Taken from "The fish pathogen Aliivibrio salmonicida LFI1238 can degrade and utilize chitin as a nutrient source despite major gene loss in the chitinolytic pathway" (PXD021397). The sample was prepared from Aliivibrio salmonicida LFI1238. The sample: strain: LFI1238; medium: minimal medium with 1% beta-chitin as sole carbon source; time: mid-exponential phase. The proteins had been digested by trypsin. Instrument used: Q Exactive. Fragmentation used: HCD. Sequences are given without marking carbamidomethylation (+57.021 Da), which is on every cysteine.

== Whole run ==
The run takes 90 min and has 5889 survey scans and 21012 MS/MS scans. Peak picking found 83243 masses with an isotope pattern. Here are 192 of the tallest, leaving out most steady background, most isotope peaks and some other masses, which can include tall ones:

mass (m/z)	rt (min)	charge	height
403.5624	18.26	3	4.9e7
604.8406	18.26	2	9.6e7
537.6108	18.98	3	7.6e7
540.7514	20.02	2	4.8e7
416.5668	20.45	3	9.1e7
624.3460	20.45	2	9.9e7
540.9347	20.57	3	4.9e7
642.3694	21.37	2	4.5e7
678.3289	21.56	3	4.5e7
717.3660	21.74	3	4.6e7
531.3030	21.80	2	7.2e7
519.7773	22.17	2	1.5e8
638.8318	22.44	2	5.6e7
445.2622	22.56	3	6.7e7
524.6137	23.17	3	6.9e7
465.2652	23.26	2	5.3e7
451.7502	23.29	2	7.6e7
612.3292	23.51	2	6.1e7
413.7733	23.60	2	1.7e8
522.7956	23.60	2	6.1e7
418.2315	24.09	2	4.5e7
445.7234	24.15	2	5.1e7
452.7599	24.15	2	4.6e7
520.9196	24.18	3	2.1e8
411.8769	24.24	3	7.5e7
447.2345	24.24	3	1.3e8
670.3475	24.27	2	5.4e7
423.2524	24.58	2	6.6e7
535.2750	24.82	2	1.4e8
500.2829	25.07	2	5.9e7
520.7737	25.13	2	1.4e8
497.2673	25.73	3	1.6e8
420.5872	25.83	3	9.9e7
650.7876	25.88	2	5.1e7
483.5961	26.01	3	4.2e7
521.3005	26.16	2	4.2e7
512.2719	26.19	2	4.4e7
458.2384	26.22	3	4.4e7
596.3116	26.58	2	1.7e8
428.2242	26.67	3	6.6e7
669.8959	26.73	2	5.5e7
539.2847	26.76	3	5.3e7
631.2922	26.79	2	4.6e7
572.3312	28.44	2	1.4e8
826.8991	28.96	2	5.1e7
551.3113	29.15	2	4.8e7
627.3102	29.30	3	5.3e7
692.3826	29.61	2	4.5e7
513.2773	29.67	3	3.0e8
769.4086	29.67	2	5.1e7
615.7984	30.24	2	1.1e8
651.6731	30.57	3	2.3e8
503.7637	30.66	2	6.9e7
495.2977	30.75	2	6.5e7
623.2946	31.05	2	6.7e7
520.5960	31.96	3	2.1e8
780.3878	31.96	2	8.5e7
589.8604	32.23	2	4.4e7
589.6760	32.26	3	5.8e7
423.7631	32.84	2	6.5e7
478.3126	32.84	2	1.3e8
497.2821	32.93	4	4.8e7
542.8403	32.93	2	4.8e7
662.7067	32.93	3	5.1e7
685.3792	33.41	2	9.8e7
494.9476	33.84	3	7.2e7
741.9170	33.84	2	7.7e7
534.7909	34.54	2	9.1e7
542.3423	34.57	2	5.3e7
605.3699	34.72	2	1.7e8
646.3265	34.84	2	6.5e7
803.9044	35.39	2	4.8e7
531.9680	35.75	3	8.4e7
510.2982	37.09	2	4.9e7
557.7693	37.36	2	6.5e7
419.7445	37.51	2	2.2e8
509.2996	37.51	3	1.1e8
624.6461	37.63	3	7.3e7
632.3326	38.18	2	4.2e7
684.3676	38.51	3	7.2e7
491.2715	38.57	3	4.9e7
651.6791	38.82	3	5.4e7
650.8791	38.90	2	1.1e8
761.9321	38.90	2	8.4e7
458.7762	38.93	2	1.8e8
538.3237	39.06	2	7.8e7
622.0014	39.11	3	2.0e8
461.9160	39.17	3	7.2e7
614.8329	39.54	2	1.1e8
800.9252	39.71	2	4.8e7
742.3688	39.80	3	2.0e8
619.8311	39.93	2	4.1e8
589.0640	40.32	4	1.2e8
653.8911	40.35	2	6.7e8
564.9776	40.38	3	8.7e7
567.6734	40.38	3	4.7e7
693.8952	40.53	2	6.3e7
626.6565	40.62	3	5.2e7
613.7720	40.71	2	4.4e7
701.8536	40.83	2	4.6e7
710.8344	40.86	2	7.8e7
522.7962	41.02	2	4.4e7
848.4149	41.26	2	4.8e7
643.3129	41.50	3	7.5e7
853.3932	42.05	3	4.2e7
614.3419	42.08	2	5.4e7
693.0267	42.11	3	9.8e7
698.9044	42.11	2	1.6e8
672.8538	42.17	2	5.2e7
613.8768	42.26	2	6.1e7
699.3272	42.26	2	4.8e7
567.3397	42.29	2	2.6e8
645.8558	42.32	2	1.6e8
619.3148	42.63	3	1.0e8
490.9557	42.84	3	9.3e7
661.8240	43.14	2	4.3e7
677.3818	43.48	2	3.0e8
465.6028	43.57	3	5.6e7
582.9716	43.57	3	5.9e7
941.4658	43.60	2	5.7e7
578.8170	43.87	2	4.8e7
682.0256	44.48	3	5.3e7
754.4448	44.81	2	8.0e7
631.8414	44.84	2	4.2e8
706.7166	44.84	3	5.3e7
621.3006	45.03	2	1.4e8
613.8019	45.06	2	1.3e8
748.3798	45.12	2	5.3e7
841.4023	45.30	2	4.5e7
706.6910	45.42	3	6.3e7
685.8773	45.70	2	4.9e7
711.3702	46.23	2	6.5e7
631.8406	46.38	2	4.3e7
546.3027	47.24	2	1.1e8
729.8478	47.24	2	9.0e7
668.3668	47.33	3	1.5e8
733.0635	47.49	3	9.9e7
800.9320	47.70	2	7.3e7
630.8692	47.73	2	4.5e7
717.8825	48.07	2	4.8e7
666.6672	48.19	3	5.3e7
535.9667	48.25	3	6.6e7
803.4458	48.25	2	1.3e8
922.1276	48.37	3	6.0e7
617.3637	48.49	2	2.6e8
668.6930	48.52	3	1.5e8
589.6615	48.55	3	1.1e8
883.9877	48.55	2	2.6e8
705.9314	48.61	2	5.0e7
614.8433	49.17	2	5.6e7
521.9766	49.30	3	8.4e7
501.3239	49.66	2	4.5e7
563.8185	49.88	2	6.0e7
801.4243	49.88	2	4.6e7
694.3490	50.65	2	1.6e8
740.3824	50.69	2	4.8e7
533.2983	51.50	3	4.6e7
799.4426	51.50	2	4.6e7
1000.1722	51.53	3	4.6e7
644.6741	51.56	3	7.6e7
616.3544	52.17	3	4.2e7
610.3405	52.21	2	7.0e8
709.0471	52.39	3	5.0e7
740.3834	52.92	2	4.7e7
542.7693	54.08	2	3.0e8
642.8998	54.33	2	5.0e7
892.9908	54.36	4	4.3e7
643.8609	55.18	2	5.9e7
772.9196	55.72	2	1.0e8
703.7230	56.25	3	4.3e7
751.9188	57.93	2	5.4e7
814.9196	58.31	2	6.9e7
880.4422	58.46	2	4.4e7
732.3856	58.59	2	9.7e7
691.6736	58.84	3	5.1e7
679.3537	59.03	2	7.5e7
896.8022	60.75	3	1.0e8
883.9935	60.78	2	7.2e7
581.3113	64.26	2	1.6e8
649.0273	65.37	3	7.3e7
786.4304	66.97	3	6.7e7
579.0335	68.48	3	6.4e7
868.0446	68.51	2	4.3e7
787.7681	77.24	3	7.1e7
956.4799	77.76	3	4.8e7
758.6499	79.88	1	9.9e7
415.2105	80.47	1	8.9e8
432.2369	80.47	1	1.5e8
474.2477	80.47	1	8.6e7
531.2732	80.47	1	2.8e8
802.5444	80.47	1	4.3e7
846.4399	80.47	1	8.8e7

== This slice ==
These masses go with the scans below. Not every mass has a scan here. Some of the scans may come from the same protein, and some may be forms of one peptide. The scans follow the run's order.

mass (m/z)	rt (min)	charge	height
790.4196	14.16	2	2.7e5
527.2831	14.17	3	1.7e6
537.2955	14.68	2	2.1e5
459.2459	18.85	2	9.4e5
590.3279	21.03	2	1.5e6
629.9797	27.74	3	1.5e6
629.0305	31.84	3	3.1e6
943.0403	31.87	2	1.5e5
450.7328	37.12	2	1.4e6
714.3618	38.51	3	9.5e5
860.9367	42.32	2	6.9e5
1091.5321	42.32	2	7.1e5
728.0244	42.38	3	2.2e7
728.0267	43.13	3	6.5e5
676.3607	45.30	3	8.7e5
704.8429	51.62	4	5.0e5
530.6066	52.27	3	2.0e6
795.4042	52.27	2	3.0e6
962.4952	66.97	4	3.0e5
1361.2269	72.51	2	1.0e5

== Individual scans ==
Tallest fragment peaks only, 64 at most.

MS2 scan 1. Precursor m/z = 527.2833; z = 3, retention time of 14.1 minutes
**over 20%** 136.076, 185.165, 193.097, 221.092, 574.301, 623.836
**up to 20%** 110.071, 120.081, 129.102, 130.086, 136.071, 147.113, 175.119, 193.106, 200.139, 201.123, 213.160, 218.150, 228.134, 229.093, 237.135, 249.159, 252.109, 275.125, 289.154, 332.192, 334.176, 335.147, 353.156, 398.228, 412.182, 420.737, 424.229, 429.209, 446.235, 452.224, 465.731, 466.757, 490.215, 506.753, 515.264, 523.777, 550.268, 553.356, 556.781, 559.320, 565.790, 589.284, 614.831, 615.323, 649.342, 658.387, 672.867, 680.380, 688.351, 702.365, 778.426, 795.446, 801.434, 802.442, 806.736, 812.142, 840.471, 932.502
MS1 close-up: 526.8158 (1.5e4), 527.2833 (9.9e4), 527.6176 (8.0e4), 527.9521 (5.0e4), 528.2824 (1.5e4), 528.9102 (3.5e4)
Fragment annotation: 147.113 is y1 +K, 218.150 is y2 +A, 332.192 is y3 +N, 446.235 is y4 +N, 559.320 is y5 +I, 658.387 is y6 +V, 795.446 is y7 +H, 398.228 is y7++, 932.502 is y8 +H, 466.757 is y8++, 523.777 is y9++ +N, 574.301 is y10++ +T, 623.836 is y11++ +V, 680.380 is y12++ +I, 221.092 is b2 +GY, 334.176 is b3 +I, 129.102 is y1-H2O, 130.086 is y1-NH3, 200.139 is y2-H2O, 201.123 is y2-NH3, 429.209 is y4-NH3, 778.426 is y7-NH3, 515.264 is y9-NH3++, 565.790 is y10-NH3++, 614.831 is y11-H2O++, 615.323 is y11-NH3++, 193.097 is a2, 185.165 is internal IV-CO, 213.160 is internal IV, 228.134 is internal IN, 229.093 is internal NN, 237.135 is internal HV, 252.109 is internal NH, 275.125 is internal HH, 335.147 is internal TNH-H2O, 353.156 is internal TNH, 452.224 is internal VTNH, 490.215 is internal TNHH, 110.071 is imm H, 136.076 is imm Y
Peptide call: GYIVTNHHVINNAK (secure, 99%)
Protein: peptidase Do (VSAL_I2667, B6ELY8)

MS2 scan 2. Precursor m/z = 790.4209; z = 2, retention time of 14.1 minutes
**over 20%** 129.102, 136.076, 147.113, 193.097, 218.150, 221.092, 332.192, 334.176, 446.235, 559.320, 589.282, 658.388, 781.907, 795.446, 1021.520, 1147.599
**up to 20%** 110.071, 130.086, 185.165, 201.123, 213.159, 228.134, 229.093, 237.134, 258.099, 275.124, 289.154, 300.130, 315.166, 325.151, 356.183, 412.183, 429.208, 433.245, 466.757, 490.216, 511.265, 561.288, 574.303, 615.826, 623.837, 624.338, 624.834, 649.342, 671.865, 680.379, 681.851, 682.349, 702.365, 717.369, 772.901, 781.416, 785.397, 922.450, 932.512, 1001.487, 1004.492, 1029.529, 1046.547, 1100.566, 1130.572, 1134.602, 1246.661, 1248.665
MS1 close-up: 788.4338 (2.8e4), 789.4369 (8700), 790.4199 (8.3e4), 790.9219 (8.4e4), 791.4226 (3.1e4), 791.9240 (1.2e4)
Same neutral mass as scan 1, in a different charge state and at about the same time. Shared peaks include that scan's y5, y6, y7, y8, y8++, y10++, y11++ and y12++.
Fragment annotation: 147.113 is y1 +K, 218.150 is y2 +A, 332.192 is y3 +N, 446.235 is y4 +N, 559.320 is y5 +I, 658.388 is y6 +V, 795.446 is y7 +H, 932.512 is y8 +H, 466.757 is y8++, 1046.547 is y9 +N, 1147.599 is y10 +T, 574.303 is y10++, 1246.661 is y11 +V, 623.837 is y11++, 680.379 is y12++ +I, 221.092 is b2 +GY, 334.176 is b3 +I, 433.245 is b4 +V, 785.397 is b7 +TNH, 922.450 is b8 +H, 1021.520 is b9 +V, 511.265 is b9++, 1134.602 is b10 +I, 624.834 is b11++ +N, 681.851 is b12++ +N, 717.369 is b13++ +A, 129.102 is y1-H2O, 130.086 is y1-NH3, 201.123 is y2-NH3, 315.166 is y3-NH3, 429.208 is y4-NH3, 1029.529 is y9-NH3, 1130.572 is y10-NH3, 671.865 is y12-NH3++, 1004.492 is b9-NH3, 615.826 is b11-H2O++, 193.097 is a2, 781.416 is p-H2O++, 781.907 is p-NH3++, 185.165 is internal IV-CO, 213.159 is internal IV, 228.134 is internal IN, 229.093 is internal NN, 237.134 is internal HV, 275.124 is internal HH, 300.130 is internal NNA, 490.216 is internal TNHH, 110.071 is imm H, 136.076 is imm Y, 682.349 is b12++ iso1
Peptide call: GYIVTNHHVINNAK (secure, 99%)
Protein: peptidase Do (VSAL_I2667, B6ELY8)

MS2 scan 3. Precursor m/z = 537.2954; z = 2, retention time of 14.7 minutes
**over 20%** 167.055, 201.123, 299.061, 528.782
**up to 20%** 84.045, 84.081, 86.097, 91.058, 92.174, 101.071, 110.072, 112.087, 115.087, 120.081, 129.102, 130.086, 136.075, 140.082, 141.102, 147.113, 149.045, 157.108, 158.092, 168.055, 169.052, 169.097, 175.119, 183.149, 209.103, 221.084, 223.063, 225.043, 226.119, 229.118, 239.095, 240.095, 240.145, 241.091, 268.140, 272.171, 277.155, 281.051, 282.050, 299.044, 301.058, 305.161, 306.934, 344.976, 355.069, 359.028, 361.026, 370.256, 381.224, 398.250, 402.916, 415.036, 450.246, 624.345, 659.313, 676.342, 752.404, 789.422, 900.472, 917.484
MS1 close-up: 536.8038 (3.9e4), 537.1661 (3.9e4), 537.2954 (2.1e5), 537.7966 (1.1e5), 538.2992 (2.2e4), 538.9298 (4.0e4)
Fragment annotation: 175.119 is y1 +R, 450.246 is y3 +QF, 676.342 is y5 +PE, 789.422 is y6 +I, 917.484 is y7 +Q, 398.250 is b3 +RQI, 624.345 is b5 +PE, 752.404 is b6 +Q, 157.108 is y1-H2O, 158.092 is y1-NH3, 305.161 is y2-NH3, 659.313 is y5-NH3, 268.140 is b2-NH3, 381.224 is b3-NH3, 370.256 is a3, 528.782 is p-NH3++, 84.045 is imm E-H2O, 86.097 is imm L/I, 101.071 is imm Q, 112.087 is imm R-NH3, 120.081 is imm F
Peptide call: RQIPEQFR (secure, 99%)
Protein: peptidase Do (VSAL_I2667, B6ELY8)

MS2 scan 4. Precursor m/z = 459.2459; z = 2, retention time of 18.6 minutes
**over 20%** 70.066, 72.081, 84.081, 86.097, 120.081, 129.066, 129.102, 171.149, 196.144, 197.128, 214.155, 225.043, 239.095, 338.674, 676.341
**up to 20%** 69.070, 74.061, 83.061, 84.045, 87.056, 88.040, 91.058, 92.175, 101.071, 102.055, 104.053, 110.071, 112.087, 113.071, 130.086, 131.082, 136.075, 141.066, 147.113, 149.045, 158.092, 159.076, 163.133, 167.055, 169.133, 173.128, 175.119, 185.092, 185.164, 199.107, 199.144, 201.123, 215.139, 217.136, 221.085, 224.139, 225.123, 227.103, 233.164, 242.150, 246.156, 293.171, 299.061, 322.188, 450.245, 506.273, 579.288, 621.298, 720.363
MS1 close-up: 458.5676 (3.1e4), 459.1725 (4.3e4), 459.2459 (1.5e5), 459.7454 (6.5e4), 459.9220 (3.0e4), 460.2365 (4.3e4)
Relative to scan 3, the neutral mass is about 156.10 Da lighter. Recurring here: that scan's y1, y3 and y5. Moved by the same mass: that scan's b3 to 242.150 (b2 here).
Fragment annotation: 175.119 is y1 +R, 322.188 is y2 +F, 450.245 is y3 +Q, 579.288 is y4 +E, 676.341 is y5 +P, 338.674 is y5++, 242.150 is b2 +QI, 158.092 is y1-NH3, 224.139 is b2-H2O, 225.123 is b2-NH3, 101.071 is a1, 214.155 is a2, 70.066 is imm P, 84.045 is imm E-H2O, 86.097 is imm L/I, 102.055 is imm E, 112.087 is imm R-NH3, 120.081 is imm F
Peptide call: QIPEQFR (secure, 99%)
Protein: peptidase Do (VSAL_I2667, B6ELY8)

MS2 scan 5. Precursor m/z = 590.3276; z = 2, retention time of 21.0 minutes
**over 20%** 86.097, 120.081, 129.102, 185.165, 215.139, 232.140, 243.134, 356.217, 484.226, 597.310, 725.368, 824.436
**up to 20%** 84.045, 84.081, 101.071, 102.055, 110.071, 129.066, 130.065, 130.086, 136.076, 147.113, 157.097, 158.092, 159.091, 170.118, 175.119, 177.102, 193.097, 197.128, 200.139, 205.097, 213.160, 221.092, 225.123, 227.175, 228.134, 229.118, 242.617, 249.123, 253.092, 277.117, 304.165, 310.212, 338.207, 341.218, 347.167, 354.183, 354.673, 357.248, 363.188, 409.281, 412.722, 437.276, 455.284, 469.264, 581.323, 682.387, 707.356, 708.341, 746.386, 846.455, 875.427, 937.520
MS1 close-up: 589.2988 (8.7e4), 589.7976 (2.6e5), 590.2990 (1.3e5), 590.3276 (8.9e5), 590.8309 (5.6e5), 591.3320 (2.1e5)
Fragment annotation: 175.119 is y1 +R, 232.140 is y2 +G, 347.167 is y3 +D, 484.226 is y4 +H, 597.310 is y5 +L, 725.368 is y6 +Q, 363.188 is y6++, 824.436 is y7 +V, 412.722 is y7++, 937.520 is y8 +L, 469.264 is y8++, 243.134 is b2 +EI, 356.217 is b3 +L, 455.284 is b4 +V, 158.092 is y1-NH3, 707.356 is y6-H2O, 708.341 is y6-NH3, 354.183 is y6-H2O++, 354.673 is y6-NH3++, 225.123 is b2-H2O, 338.207 is b3-H2O, 437.276 is b4-H2O, 102.055 is a1, 215.139 is a2, 581.323 is p-H2O++, 185.165 is internal LV-CO, 200.139 is internal VQ-CO, 213.160 is internal LV, 227.175 is internal IL, 228.134 is internal VQ, 253.092 is internal HD, 341.218 is internal LVQ, 84.045 is imm E-H2O, 86.097 is imm L/I, 101.071 is imm Q, 110.071 is imm H
Peptide call: EILVQLHDGR (secure, 99%)
Protein: peptidase Do (VSAL_I2667, B6ELY8)
Probable second peptide in the scan: VGFEGGQM[+15.9949]PLK, 2+, precursor 589.80. Ions: 147.113 is y1, 157.097 is b2, 304.165 is b3, 357.248 is y3, 746.386 is y7, 875.427 is y8

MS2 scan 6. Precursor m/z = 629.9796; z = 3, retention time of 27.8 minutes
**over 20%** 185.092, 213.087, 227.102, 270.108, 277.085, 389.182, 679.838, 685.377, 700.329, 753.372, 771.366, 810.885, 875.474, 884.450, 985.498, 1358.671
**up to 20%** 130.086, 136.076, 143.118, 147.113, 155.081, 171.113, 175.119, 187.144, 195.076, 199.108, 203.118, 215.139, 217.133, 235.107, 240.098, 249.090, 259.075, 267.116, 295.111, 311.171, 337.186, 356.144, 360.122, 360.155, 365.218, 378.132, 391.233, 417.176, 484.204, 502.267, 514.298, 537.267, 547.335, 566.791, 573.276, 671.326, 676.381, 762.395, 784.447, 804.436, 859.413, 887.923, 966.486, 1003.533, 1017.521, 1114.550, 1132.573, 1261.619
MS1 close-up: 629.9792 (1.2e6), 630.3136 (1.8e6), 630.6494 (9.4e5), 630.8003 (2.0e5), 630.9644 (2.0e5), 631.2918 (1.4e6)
Fragment annotation: 147.113 is y1 +K, 391.233 is y3 +PF, 547.335 is y4 +R, 676.381 is y5 +E, 804.436 is y6 +Q, 875.474 is y7 +A, 1003.533 is y8 +Q, 502.267 is y8++, 1132.573 is y9 +E, 566.791 is y9++, 1261.619 is y10 +E, 1358.671 is y11 +P, 679.838 is y11++, 753.372 is y12++ +F, 810.885 is y13++ +D, 859.413 is y14++ +P, 573.276 is y14+++, 887.923 is y15++ +G, 171.113 is b2 +LG, 130.086 is y1-NH3, 671.326 is y11-NH3++, 143.118 is a2, 270.108 is internal GPD, 356.144 is internal PEE, 360.155 is internal PDF, 417.176 is internal GPDF, 484.204 is internal PEEQ
Peptide call: LGPDFPEEQAQERPFK (secure, 99%)
Protein: peptidase Do (VSAL_I2667, B6ELY8)

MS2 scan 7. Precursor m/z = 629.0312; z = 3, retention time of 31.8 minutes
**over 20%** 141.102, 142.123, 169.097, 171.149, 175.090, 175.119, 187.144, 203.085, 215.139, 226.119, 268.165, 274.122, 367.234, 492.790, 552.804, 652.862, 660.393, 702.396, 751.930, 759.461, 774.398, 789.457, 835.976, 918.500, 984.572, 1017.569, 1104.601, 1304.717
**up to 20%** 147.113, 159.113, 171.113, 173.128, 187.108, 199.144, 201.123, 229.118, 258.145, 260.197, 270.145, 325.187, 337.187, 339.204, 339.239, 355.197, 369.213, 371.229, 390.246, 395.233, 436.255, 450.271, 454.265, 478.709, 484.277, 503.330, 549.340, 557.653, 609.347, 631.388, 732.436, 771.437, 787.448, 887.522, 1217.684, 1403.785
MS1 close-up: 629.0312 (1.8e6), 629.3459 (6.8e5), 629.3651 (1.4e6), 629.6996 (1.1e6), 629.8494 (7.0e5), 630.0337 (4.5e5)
Fragment annotation: 175.119 is y1 +R, 390.246 is y3 +SK, 503.330 is y4 +L, 631.388 is y5 +Q, 732.436 is y6 +T, 789.457 is y7 +G, 395.233 is y7++, 918.500 is y8 +E, 1017.569 is y9 +V, 1104.601 is y10 +S, 552.804 is y10++, 1217.684 is y11 +I, 609.347 is y11++, 1304.717 is y12 +S, 652.862 is y12++, 1403.785 is y13 +V, 702.396 is y13++, 751.930 is y14++ +V, 787.448 is y15++ +A, 835.976 is y16++ +P, 557.653 is y16+++, 215.139 is b2 +IT, 187.144 is a2, 268.165 is internal PAV, 270.145 is internal TPA, 367.234 is internal PAVV, 369.213 is internal TPAV, 454.265 is internal PAVVS
Peptide call: ITPAVVSISVEGTQLSKR (secure, 99%)
Protein: peptidase Do (VSAL_I2667, B6ELY8)
Probable second peptide in the scan: MAAPQVSAEILK, 2+, precursor 629.35. Ions: 147.113 is y1, 203.085 is b2, 260.197 is y2, 274.122 is b3, 660.393 is y6, 759.461 is y7, 887.522 is y8, 984.572 is y9

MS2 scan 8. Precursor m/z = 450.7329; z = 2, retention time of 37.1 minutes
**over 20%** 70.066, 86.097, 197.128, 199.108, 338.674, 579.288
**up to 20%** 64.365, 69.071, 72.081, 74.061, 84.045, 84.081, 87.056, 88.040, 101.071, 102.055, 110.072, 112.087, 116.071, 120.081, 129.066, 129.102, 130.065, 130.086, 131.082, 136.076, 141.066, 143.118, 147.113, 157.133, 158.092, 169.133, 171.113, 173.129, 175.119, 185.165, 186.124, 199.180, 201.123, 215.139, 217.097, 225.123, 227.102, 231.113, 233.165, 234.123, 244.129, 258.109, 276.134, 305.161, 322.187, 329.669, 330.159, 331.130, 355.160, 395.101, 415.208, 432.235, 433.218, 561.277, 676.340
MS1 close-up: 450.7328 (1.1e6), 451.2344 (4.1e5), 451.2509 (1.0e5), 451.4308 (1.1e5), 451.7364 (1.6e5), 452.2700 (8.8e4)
Relative to scan 4, this peptide measures about 17.03 Da lighter. Shared peaks include scan 4's y1, y2, y5 and y5++. Shifted by that mass: scan 4's b2 to 225.123.
Fragment annotation: 175.119 is y1 +R, 322.187 is y2 +F, 676.340 is y5 +PEQ, 338.674 is y5++, 225.123 is b2 +[-17.0265]-QI, 158.092 is y1-NH3, 305.161 is y2-NH3, 432.235 is y3-H2O, 433.218 is y3-NH3, 561.277 is y4-H2O, 329.669 is y5-H2O++, 330.159 is y5-NH3++, 84.045 is a1, 197.128 is a2, 199.108 is internal PE-CO, 227.102 is internal PE, 258.109 is internal EQ, 276.134 is internal QF, 355.160 is internal PEQ, 70.066 is imm P, 86.097 is imm L/I, 101.071 is imm Q, 102.055 is imm E, 112.087 is imm R-NH3, 120.081 is imm F
Peptide call: [-17.0265]-QIPEQFR (probable, 95%)
Protein: peptidase Do (VSAL_I2667, B6ELY8)

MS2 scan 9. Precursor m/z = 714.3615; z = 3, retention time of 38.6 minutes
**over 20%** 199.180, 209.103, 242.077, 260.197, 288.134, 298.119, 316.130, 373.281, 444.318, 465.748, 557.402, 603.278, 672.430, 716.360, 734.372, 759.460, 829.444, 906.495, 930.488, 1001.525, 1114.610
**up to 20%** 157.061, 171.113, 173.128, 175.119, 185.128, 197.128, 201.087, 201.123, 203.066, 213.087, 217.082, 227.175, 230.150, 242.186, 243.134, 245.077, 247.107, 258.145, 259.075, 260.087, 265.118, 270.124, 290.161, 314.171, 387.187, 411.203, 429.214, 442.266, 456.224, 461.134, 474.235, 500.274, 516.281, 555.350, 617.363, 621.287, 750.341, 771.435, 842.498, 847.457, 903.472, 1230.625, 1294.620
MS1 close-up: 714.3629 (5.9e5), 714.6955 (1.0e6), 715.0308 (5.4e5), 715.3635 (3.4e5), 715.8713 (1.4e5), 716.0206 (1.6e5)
Fragment annotation: 260.197 is y2 +LK, 373.281 is y3 +L, 444.318 is y4 +A, 557.402 is y5 +I, 672.430 is y6 +D, 759.460 is y7 +S, 906.495 is y8 +M[+15.9949], 1294.620 is y12, 621.287 is b5, 734.372 is b6 +L, 847.457 is b7 +I, 242.186 is y2-H2O, 842.498 is y8-CH4SO, 1230.625 is y12-CH4SO, 474.235 is b4-H2O, 603.278 is b5-H2O, 716.360 is b6-H2O, 829.444 is b7-H2O, 265.118 is a2, 242.077 is internal GSD-H2O, 258.145 is internal IGS, 260.087 is internal GSD, 314.171 is internal AEL, 387.187 is internal SDIA, 442.266 is internal KAEL
Peptide call: EYKAELIGSDEM[+15.9949]SDIALLK (secure, 99%)
Protein: peptidase Do (VSAL_I2667, B6ELY8)

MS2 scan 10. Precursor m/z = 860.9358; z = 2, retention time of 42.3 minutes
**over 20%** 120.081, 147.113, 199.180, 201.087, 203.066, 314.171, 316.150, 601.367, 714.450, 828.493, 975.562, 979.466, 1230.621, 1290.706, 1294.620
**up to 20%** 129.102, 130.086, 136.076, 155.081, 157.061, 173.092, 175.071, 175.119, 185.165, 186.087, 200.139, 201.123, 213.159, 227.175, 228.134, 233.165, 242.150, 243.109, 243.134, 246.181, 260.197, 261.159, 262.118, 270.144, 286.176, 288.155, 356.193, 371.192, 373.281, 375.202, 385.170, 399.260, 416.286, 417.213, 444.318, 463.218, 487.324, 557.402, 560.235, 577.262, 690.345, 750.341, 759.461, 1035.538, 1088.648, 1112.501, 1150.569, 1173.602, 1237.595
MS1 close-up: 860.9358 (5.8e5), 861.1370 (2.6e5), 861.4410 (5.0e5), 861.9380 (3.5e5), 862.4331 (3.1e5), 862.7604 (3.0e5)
Relative to scan 9, this peptide measures about 420.21 Da lighter. Shared peaks include that scan's y2, y3, y4, y5, y7 and y12. Moved by the same mass: that scan's b5 to 201.087 (b2 here), b6 to 314.171 (b3 here).
Fragment annotation: 147.113 is y1 +K, 260.197 is y2 +L, 373.281 is y3 +L, 444.318 is y4 +A, 557.402 is y5 +I, 759.461 is y7 +SD, 1035.538 is y9 +EM[+15.9949], 1150.569 is y10 +D, 1237.595 is y11 +S, 1294.620 is y12 +G, 201.087 is b2 +AE, 314.171 is b3 +L, 129.102 is y1-H2O, 130.086 is y1-NH3, 1173.602 is y11-CH4SO, 1230.621 is y12-CH4SO, 173.092 is a2, 286.176 is a3, 316.150 is internal SDI
Peptide call: AELIGSDEM[+15.9949]SDIALLK (secure, 99%)
Protein: peptidase Do (VSAL_I2667, B6ELY8)

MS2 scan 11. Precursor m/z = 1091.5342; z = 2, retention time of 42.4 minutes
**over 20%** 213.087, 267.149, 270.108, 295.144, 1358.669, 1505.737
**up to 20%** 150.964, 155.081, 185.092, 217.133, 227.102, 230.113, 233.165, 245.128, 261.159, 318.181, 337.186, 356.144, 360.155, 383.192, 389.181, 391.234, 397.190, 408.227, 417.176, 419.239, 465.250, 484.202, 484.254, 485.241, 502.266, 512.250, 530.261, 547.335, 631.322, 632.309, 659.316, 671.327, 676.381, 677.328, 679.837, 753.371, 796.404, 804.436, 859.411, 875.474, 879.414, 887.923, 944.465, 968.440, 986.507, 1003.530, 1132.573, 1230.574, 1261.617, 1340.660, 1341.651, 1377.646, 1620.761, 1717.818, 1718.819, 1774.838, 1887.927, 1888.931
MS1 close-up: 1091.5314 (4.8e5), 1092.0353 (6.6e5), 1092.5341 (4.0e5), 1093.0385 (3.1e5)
Relative to scan 6, this peptide measures about 294.14 Da heavier. The peaks in common include that scan's y8, y9, y10, y11, y11++, y12++, y14++ and y15++. Shifted by that mass: that scan's b2 to 465.250 (b4 here).
Fragment annotation: 391.234 is y3 +PFK, 547.335 is y4 +R, 676.381 is y5 +E, 804.436 is y6 +Q, 875.474 is y7 +A, 1003.530 is y8 +Q, 1132.573 is y9 +E, 1261.617 is y10 +E, 1358.669 is y11 +P, 679.837 is y11++, 1505.737 is y12 +F, 753.371 is y12++, 1620.761 is y13 +D, 1717.818 is y14 +P, 859.411 is y14++, 1774.838 is y15 +G, 887.923 is y15++, 1887.927 is y16 +L, 944.465 is y16++, 295.144 is b2 +FF, 408.227 is b3 +L, 465.250 is b4 +G, 677.328 is b6 +PD, 986.507 is y8-NH3, 1340.660 is y11-H2O, 1341.651 is y11-NH3, 671.327 is y11-NH3++, 879.414 is y15-NH3++, 659.316 is b6-H2O, 267.149 is a2, 155.081 is internal GP, 185.092 is internal PD-CO, 213.087 is internal PD, 217.133 is internal FP-CO, 227.102 is internal PE, 233.165 is internal FL-CO, 245.128 is internal FP, 261.159 is internal FL, 270.108 is internal GPD, 318.181 is internal FLG, 356.144 is internal PEE, 360.155 is internal PDF, 383.192 is internal LGPD, 417.176 is internal GPDF, 484.202 is internal PEEQ, 1718.819 is y14 iso1, 1888.931 is y16 iso1
Peptide call: FFLGPDFPEEQAQERPFK (secure, 99%)
Protein: peptidase Do (VSAL_I2667, B6ELY8)

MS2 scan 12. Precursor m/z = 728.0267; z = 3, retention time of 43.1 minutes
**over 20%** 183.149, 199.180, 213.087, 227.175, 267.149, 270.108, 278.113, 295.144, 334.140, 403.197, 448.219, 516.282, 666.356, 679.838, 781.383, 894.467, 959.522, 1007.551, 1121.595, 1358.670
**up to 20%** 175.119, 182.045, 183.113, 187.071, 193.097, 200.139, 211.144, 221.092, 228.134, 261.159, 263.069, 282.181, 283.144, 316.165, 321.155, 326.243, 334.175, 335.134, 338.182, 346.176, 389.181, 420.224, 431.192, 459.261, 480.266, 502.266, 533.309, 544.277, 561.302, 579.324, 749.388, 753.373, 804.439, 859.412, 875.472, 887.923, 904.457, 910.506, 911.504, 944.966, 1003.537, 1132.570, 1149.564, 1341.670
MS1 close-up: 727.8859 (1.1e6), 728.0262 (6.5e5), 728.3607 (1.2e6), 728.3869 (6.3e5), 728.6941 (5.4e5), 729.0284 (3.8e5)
Same neutral mass as scan 11, at another charge. Shared peaks include that scan's y7, y8, y9, y11, y11++, y12++, y14++ and y15++.
Fragment annotation: 804.439 is y6, 875.472 is y7 +A, 1003.537 is y8 +Q, 502.266 is y8++, 1132.570 is y9 +E, 1358.670 is y11 +PE, 679.838 is y11++, 753.373 is y12++ +F, 859.412 is y14++ +PD, 887.923 is y15++ +G, 295.144 is b2 +FF, 267.149 is a2, 270.108 is internal GPD
Peptide call: FFLGPDFPEEQAQERPFK (secure, 99%)
Protein: peptidase Do (VSAL_I2667, B6ELY8)

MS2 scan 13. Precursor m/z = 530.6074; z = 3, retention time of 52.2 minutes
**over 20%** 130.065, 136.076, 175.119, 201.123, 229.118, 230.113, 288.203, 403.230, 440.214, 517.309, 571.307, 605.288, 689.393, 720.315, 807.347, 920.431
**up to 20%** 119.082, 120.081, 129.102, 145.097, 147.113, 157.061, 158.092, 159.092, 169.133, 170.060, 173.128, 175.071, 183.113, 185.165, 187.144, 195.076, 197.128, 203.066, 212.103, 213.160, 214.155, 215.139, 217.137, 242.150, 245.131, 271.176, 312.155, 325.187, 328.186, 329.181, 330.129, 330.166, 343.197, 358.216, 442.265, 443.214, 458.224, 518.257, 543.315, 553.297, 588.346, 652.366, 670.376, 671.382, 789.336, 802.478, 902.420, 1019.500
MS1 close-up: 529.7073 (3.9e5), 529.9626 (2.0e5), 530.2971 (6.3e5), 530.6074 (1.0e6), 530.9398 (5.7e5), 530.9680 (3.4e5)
Fragment annotation: 175.119 is y1 +R, 288.203 is y2 +L, 403.230 is y3 +D, 518.257 is y4 +D, 605.288 is y5 +S, 720.315 is y6 +D, 807.347 is y7 +S, 920.431 is y8 +L, 1019.500 is y9 +V, 229.118 is b2 +DL, 330.166 is b3 +T, 458.224 is b4 +Q, 571.307 is b5 +I, 670.376 is b6 +V, 158.092 is y1-NH3, 271.176 is y2-NH3, 789.336 is y7-H2O, 902.420 is y8-H2O, 312.155 is b3-H2O, 440.214 is b4-H2O, 553.297 is b5-H2O, 652.366 is b6-H2O, 201.123 is a2, 543.315 is a5, 175.071 is internal SD-CO, 185.165 is internal IV-CO, 187.144 is internal LT-CO, 197.128 is internal LT-H2O, 203.066 is internal SD, 212.103 is internal TQ-H2O, 213.160 is internal IV, 214.155 is internal QI-CO, 215.139 is internal LT, 230.113 is internal TQ, 242.150 is internal QI, 325.187 is internal LTQ-H2O, 343.197 is internal LTQ, 442.265 is internal TQIV
Peptide call: DLTQIVLSDSDDLR (secure, 99%)
Protein: peptidase Do (VSAL_I2667, B6ELY8)
Probable second peptide in the scan: IMLVDDVITAGTAIR, 3+, precursor 529.96. Ions: 245.131 is b2, 358.216 is b3, 517.309 is y5, 588.346 is y6, 689.393 is y7, 802.478 is y8

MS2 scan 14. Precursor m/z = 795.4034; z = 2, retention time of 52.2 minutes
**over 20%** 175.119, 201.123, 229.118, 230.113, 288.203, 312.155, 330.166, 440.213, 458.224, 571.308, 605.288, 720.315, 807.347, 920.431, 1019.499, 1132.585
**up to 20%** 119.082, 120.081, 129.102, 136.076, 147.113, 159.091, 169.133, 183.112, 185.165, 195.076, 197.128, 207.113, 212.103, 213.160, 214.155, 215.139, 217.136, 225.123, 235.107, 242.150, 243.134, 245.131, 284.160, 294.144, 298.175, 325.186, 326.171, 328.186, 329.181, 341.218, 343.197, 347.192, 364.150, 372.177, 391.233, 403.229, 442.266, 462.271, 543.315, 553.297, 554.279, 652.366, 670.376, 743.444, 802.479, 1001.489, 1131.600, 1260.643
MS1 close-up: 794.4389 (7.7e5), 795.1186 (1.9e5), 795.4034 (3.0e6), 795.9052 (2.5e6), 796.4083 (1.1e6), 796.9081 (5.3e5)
The same neutral mass as scan 13, in a different charge state and at about the same time. The peaks in common include that scan's y1, y2, y3, y5, y6, y7, y8 and y9.
Fragment annotation: 175.119 is y1 +R, 288.203 is y2 +L, 403.229 is y3 +D, 605.288 is y5 +SD, 720.315 is y6 +D, 807.347 is y7 +S, 920.431 is y8 +L, 1019.499 is y9 +V, 1132.585 is y10 +I, 1260.643 is y11 +Q, 229.118 is b2 +DL, 330.166 is b3 +T, 458.224 is b4 +Q, 571.308 is b5 +I, 670.376 is b6 +V, 1001.489 is y9-H2O, 312.155 is b3-H2O, 440.213 is b4-H2O, 553.297 is b5-H2O, 554.279 is b5-NH3, 652.366 is b6-H2O, 201.123 is a2, 543.315 is a5, 185.165 is internal IV-CO, 197.128 is internal LT-H2O, 212.103 is internal TQ-H2O, 213.160 is internal IV, 214.155 is internal QI-CO, 215.139 is internal LT, 230.113 is internal TQ, 242.150 is internal QI, 325.186 is internal LTQ-H2O, 341.218 is internal QIV, 343.197 is internal LTQ, 442.266 is internal TQIV
Peptide call: DLTQIVLSDSDDLR (secure, 99%)
Protein: peptidase Do (VSAL_I2667, B6ELY8)

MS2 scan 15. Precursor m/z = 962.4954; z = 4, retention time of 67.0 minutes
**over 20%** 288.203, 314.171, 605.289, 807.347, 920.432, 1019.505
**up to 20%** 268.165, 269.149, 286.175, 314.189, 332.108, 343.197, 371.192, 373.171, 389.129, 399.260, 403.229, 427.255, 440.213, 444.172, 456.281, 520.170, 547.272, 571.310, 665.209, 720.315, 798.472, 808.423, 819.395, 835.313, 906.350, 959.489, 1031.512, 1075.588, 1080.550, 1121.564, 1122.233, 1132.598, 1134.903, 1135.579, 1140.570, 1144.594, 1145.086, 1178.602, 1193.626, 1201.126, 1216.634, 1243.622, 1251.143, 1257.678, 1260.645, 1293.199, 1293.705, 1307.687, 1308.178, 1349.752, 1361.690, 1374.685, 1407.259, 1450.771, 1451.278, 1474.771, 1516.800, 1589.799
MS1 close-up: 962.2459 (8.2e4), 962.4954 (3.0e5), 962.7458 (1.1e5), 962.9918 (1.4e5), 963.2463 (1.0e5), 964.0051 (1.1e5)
Fragment annotation: 288.203 is y2 +LR, 403.229 is y3 +D, 605.289 is y5 +SD, 720.315 is y6 +D, 807.347 is y7 +S, 920.432 is y8 +L, 1019.505 is y9 +V, 1260.645 is y11 +QI, 1361.690 is y12 +T, 1474.771 is y13 +L, 1589.799 is y14 +D, 959.489 is y17++ +EAK, 1080.550 is y19++ +LE, 1144.594 is y20++ +K, 1257.678 is y22++ +LL, 1293.199 is y23++ +A, 1349.752 is y24++ +I, 1407.259 is y25++ +D, 1450.771 is y26++ +S, 1121.564 is y30+++, 1140.570 is y31+++ +G, 314.171 is b3 +AEL, 427.255 is b4 +I, 571.310 is b6 +GS, 1243.622 is y11-NH3, 286.175 is a3, 399.260 is a4, 332.108 is internal SDE, 343.197 is internal LTQ, 373.171 is internal IGSD, 389.129 is internal GSDE, 456.281 is internal LTQI, 1145.086 is y20++ iso1, 1293.705 is y23++ iso1, 1451.278 is y26++ iso1
Peptide call: AELIGSDEMSDIALLKLEEAKDLTQIVLSDSDDLR isolated at M+1 (secure, 99%)
Protein: peptidase Do (VSAL_I2667, B6ELY8)

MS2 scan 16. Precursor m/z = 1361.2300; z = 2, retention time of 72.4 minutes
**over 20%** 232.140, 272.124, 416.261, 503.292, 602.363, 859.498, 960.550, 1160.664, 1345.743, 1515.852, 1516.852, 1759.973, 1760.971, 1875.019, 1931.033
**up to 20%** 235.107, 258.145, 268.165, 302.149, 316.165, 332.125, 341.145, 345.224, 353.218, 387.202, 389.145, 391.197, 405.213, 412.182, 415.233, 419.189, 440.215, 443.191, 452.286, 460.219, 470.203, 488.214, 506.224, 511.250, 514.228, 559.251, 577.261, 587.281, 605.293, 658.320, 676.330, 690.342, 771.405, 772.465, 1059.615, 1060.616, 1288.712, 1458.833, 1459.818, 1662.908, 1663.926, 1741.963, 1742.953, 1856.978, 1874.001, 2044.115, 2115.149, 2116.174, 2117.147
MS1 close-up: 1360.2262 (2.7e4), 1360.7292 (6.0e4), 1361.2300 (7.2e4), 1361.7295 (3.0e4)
Fragment annotation: 232.140 is y2 +GR, 345.224 is y3 +L, 416.261 is y4 +A, 503.292 is y5 +S, 602.363 is y6 +V, 772.465 is y8 +GI, 859.498 is y9 +S, 960.550 is y10 +T, 1059.615 is y11 +V, 1160.664 is y12 +T, 1288.712 is y13 +Q, 1345.743 is y14 +G, 1458.833 is y15 +L, 1515.852 is y16 +G, 1662.908 is y17 +F, 1759.973 is y18 +P, 1874.001 is y19 +N, 1931.033 is y20 +G, 2044.115 is y21 +I, 2115.149 is y22 +A, 272.124 is b3 +VGD, 419.189 is b4 +F, 506.224 is b5 +S, 605.293 is b6 +V, 676.330 is b7 +A, 1741.963 is y18-H2O, 1742.953 is y18-NH3, 1856.978 is y19-NH3, 488.214 is b5-H2O, 587.281 is b6-H2O, 658.320 is b7-H2O, 771.405 is b8-H2O, 391.197 is a4, 235.107 is internal FS, 258.145 is internal SVA, 302.149 is internal PFG, 405.213 is internal FSVA, 415.233 is internal PFGL, 1060.616 is y11 iso1, 1516.852 is y16 iso1, 1663.926 is y17 iso1, 1760.971 is y18 iso1, 1875.019 is y19 iso1
Peptide call: VGDFSVAIGNPFGLGQTVTSGIVSALGR isolated at M+2 (secure, 99%)
Protein: peptidase Do (VSAL_I2667, B6ELY8)

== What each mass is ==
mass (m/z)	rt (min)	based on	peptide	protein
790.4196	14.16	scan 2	GYIVTNHHVINNAK	peptidase Do (B6ELY8)
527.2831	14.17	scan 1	GYIVTNHHVINNAK	peptidase Do (B6ELY8)
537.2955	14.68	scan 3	RQIPEQFR	peptidase Do (B6ELY8)
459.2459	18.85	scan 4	QIPEQFR	peptidase Do (B6ELY8)
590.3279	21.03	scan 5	EILVQLHDGR	peptidase Do (B6ELY8)
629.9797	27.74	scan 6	LGPDFPEEQAQERPFK	peptidase Do (B6ELY8)
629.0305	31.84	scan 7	ITPAVVSISVEGTQLSKR	peptidase Do (B6ELY8)
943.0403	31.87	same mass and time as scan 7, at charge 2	ITPAVVSISVEGTQLSKR	peptidase Do (B6ELY8)
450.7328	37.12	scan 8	[-17.0265]-QIPEQFR	peptidase Do (B6ELY8)
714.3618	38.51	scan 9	EYKAELIGSDEM[+15.9949]SDIALLK	peptidase Do (B6ELY8)
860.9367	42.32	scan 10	AELIGSDEM[+15.9949]SDIALLK	peptidase Do (B6ELY8)
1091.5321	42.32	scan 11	FFLGPDFPEEQAQERPFK	peptidase Do (B6ELY8)
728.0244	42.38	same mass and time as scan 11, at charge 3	FFLGPDFPEEQAQERPFK	peptidase Do (B6ELY8)
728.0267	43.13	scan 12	FFLGPDFPEEQAQERPFK	peptidase Do (B6ELY8)
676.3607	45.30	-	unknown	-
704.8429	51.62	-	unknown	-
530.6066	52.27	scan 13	DLTQIVLSDSDDLR	peptidase Do (B6ELY8)
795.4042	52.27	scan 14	DLTQIVLSDSDDLR	peptidase Do (B6ELY8)
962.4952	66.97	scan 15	AELIGSDEMSDIALLKLEEAKDLTQIVLSDSDDLR isolated at M+1	peptidase Do (B6ELY8)
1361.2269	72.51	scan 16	VGDFSVAIGNPFGLGQTVTSGIVSALGR isolated at M+2	peptidase Do (B6ELY8)

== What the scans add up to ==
- Scans 1, 2, 3, 4, 5, 6, 7, 8, 9, 10, 11, 12, 13, 14, 15 and 16: 12 peptides of peptidase Do (VSAL_I2667, B6ELY8). These scans cover residues 47-89 and 102-191 of its 455 residues.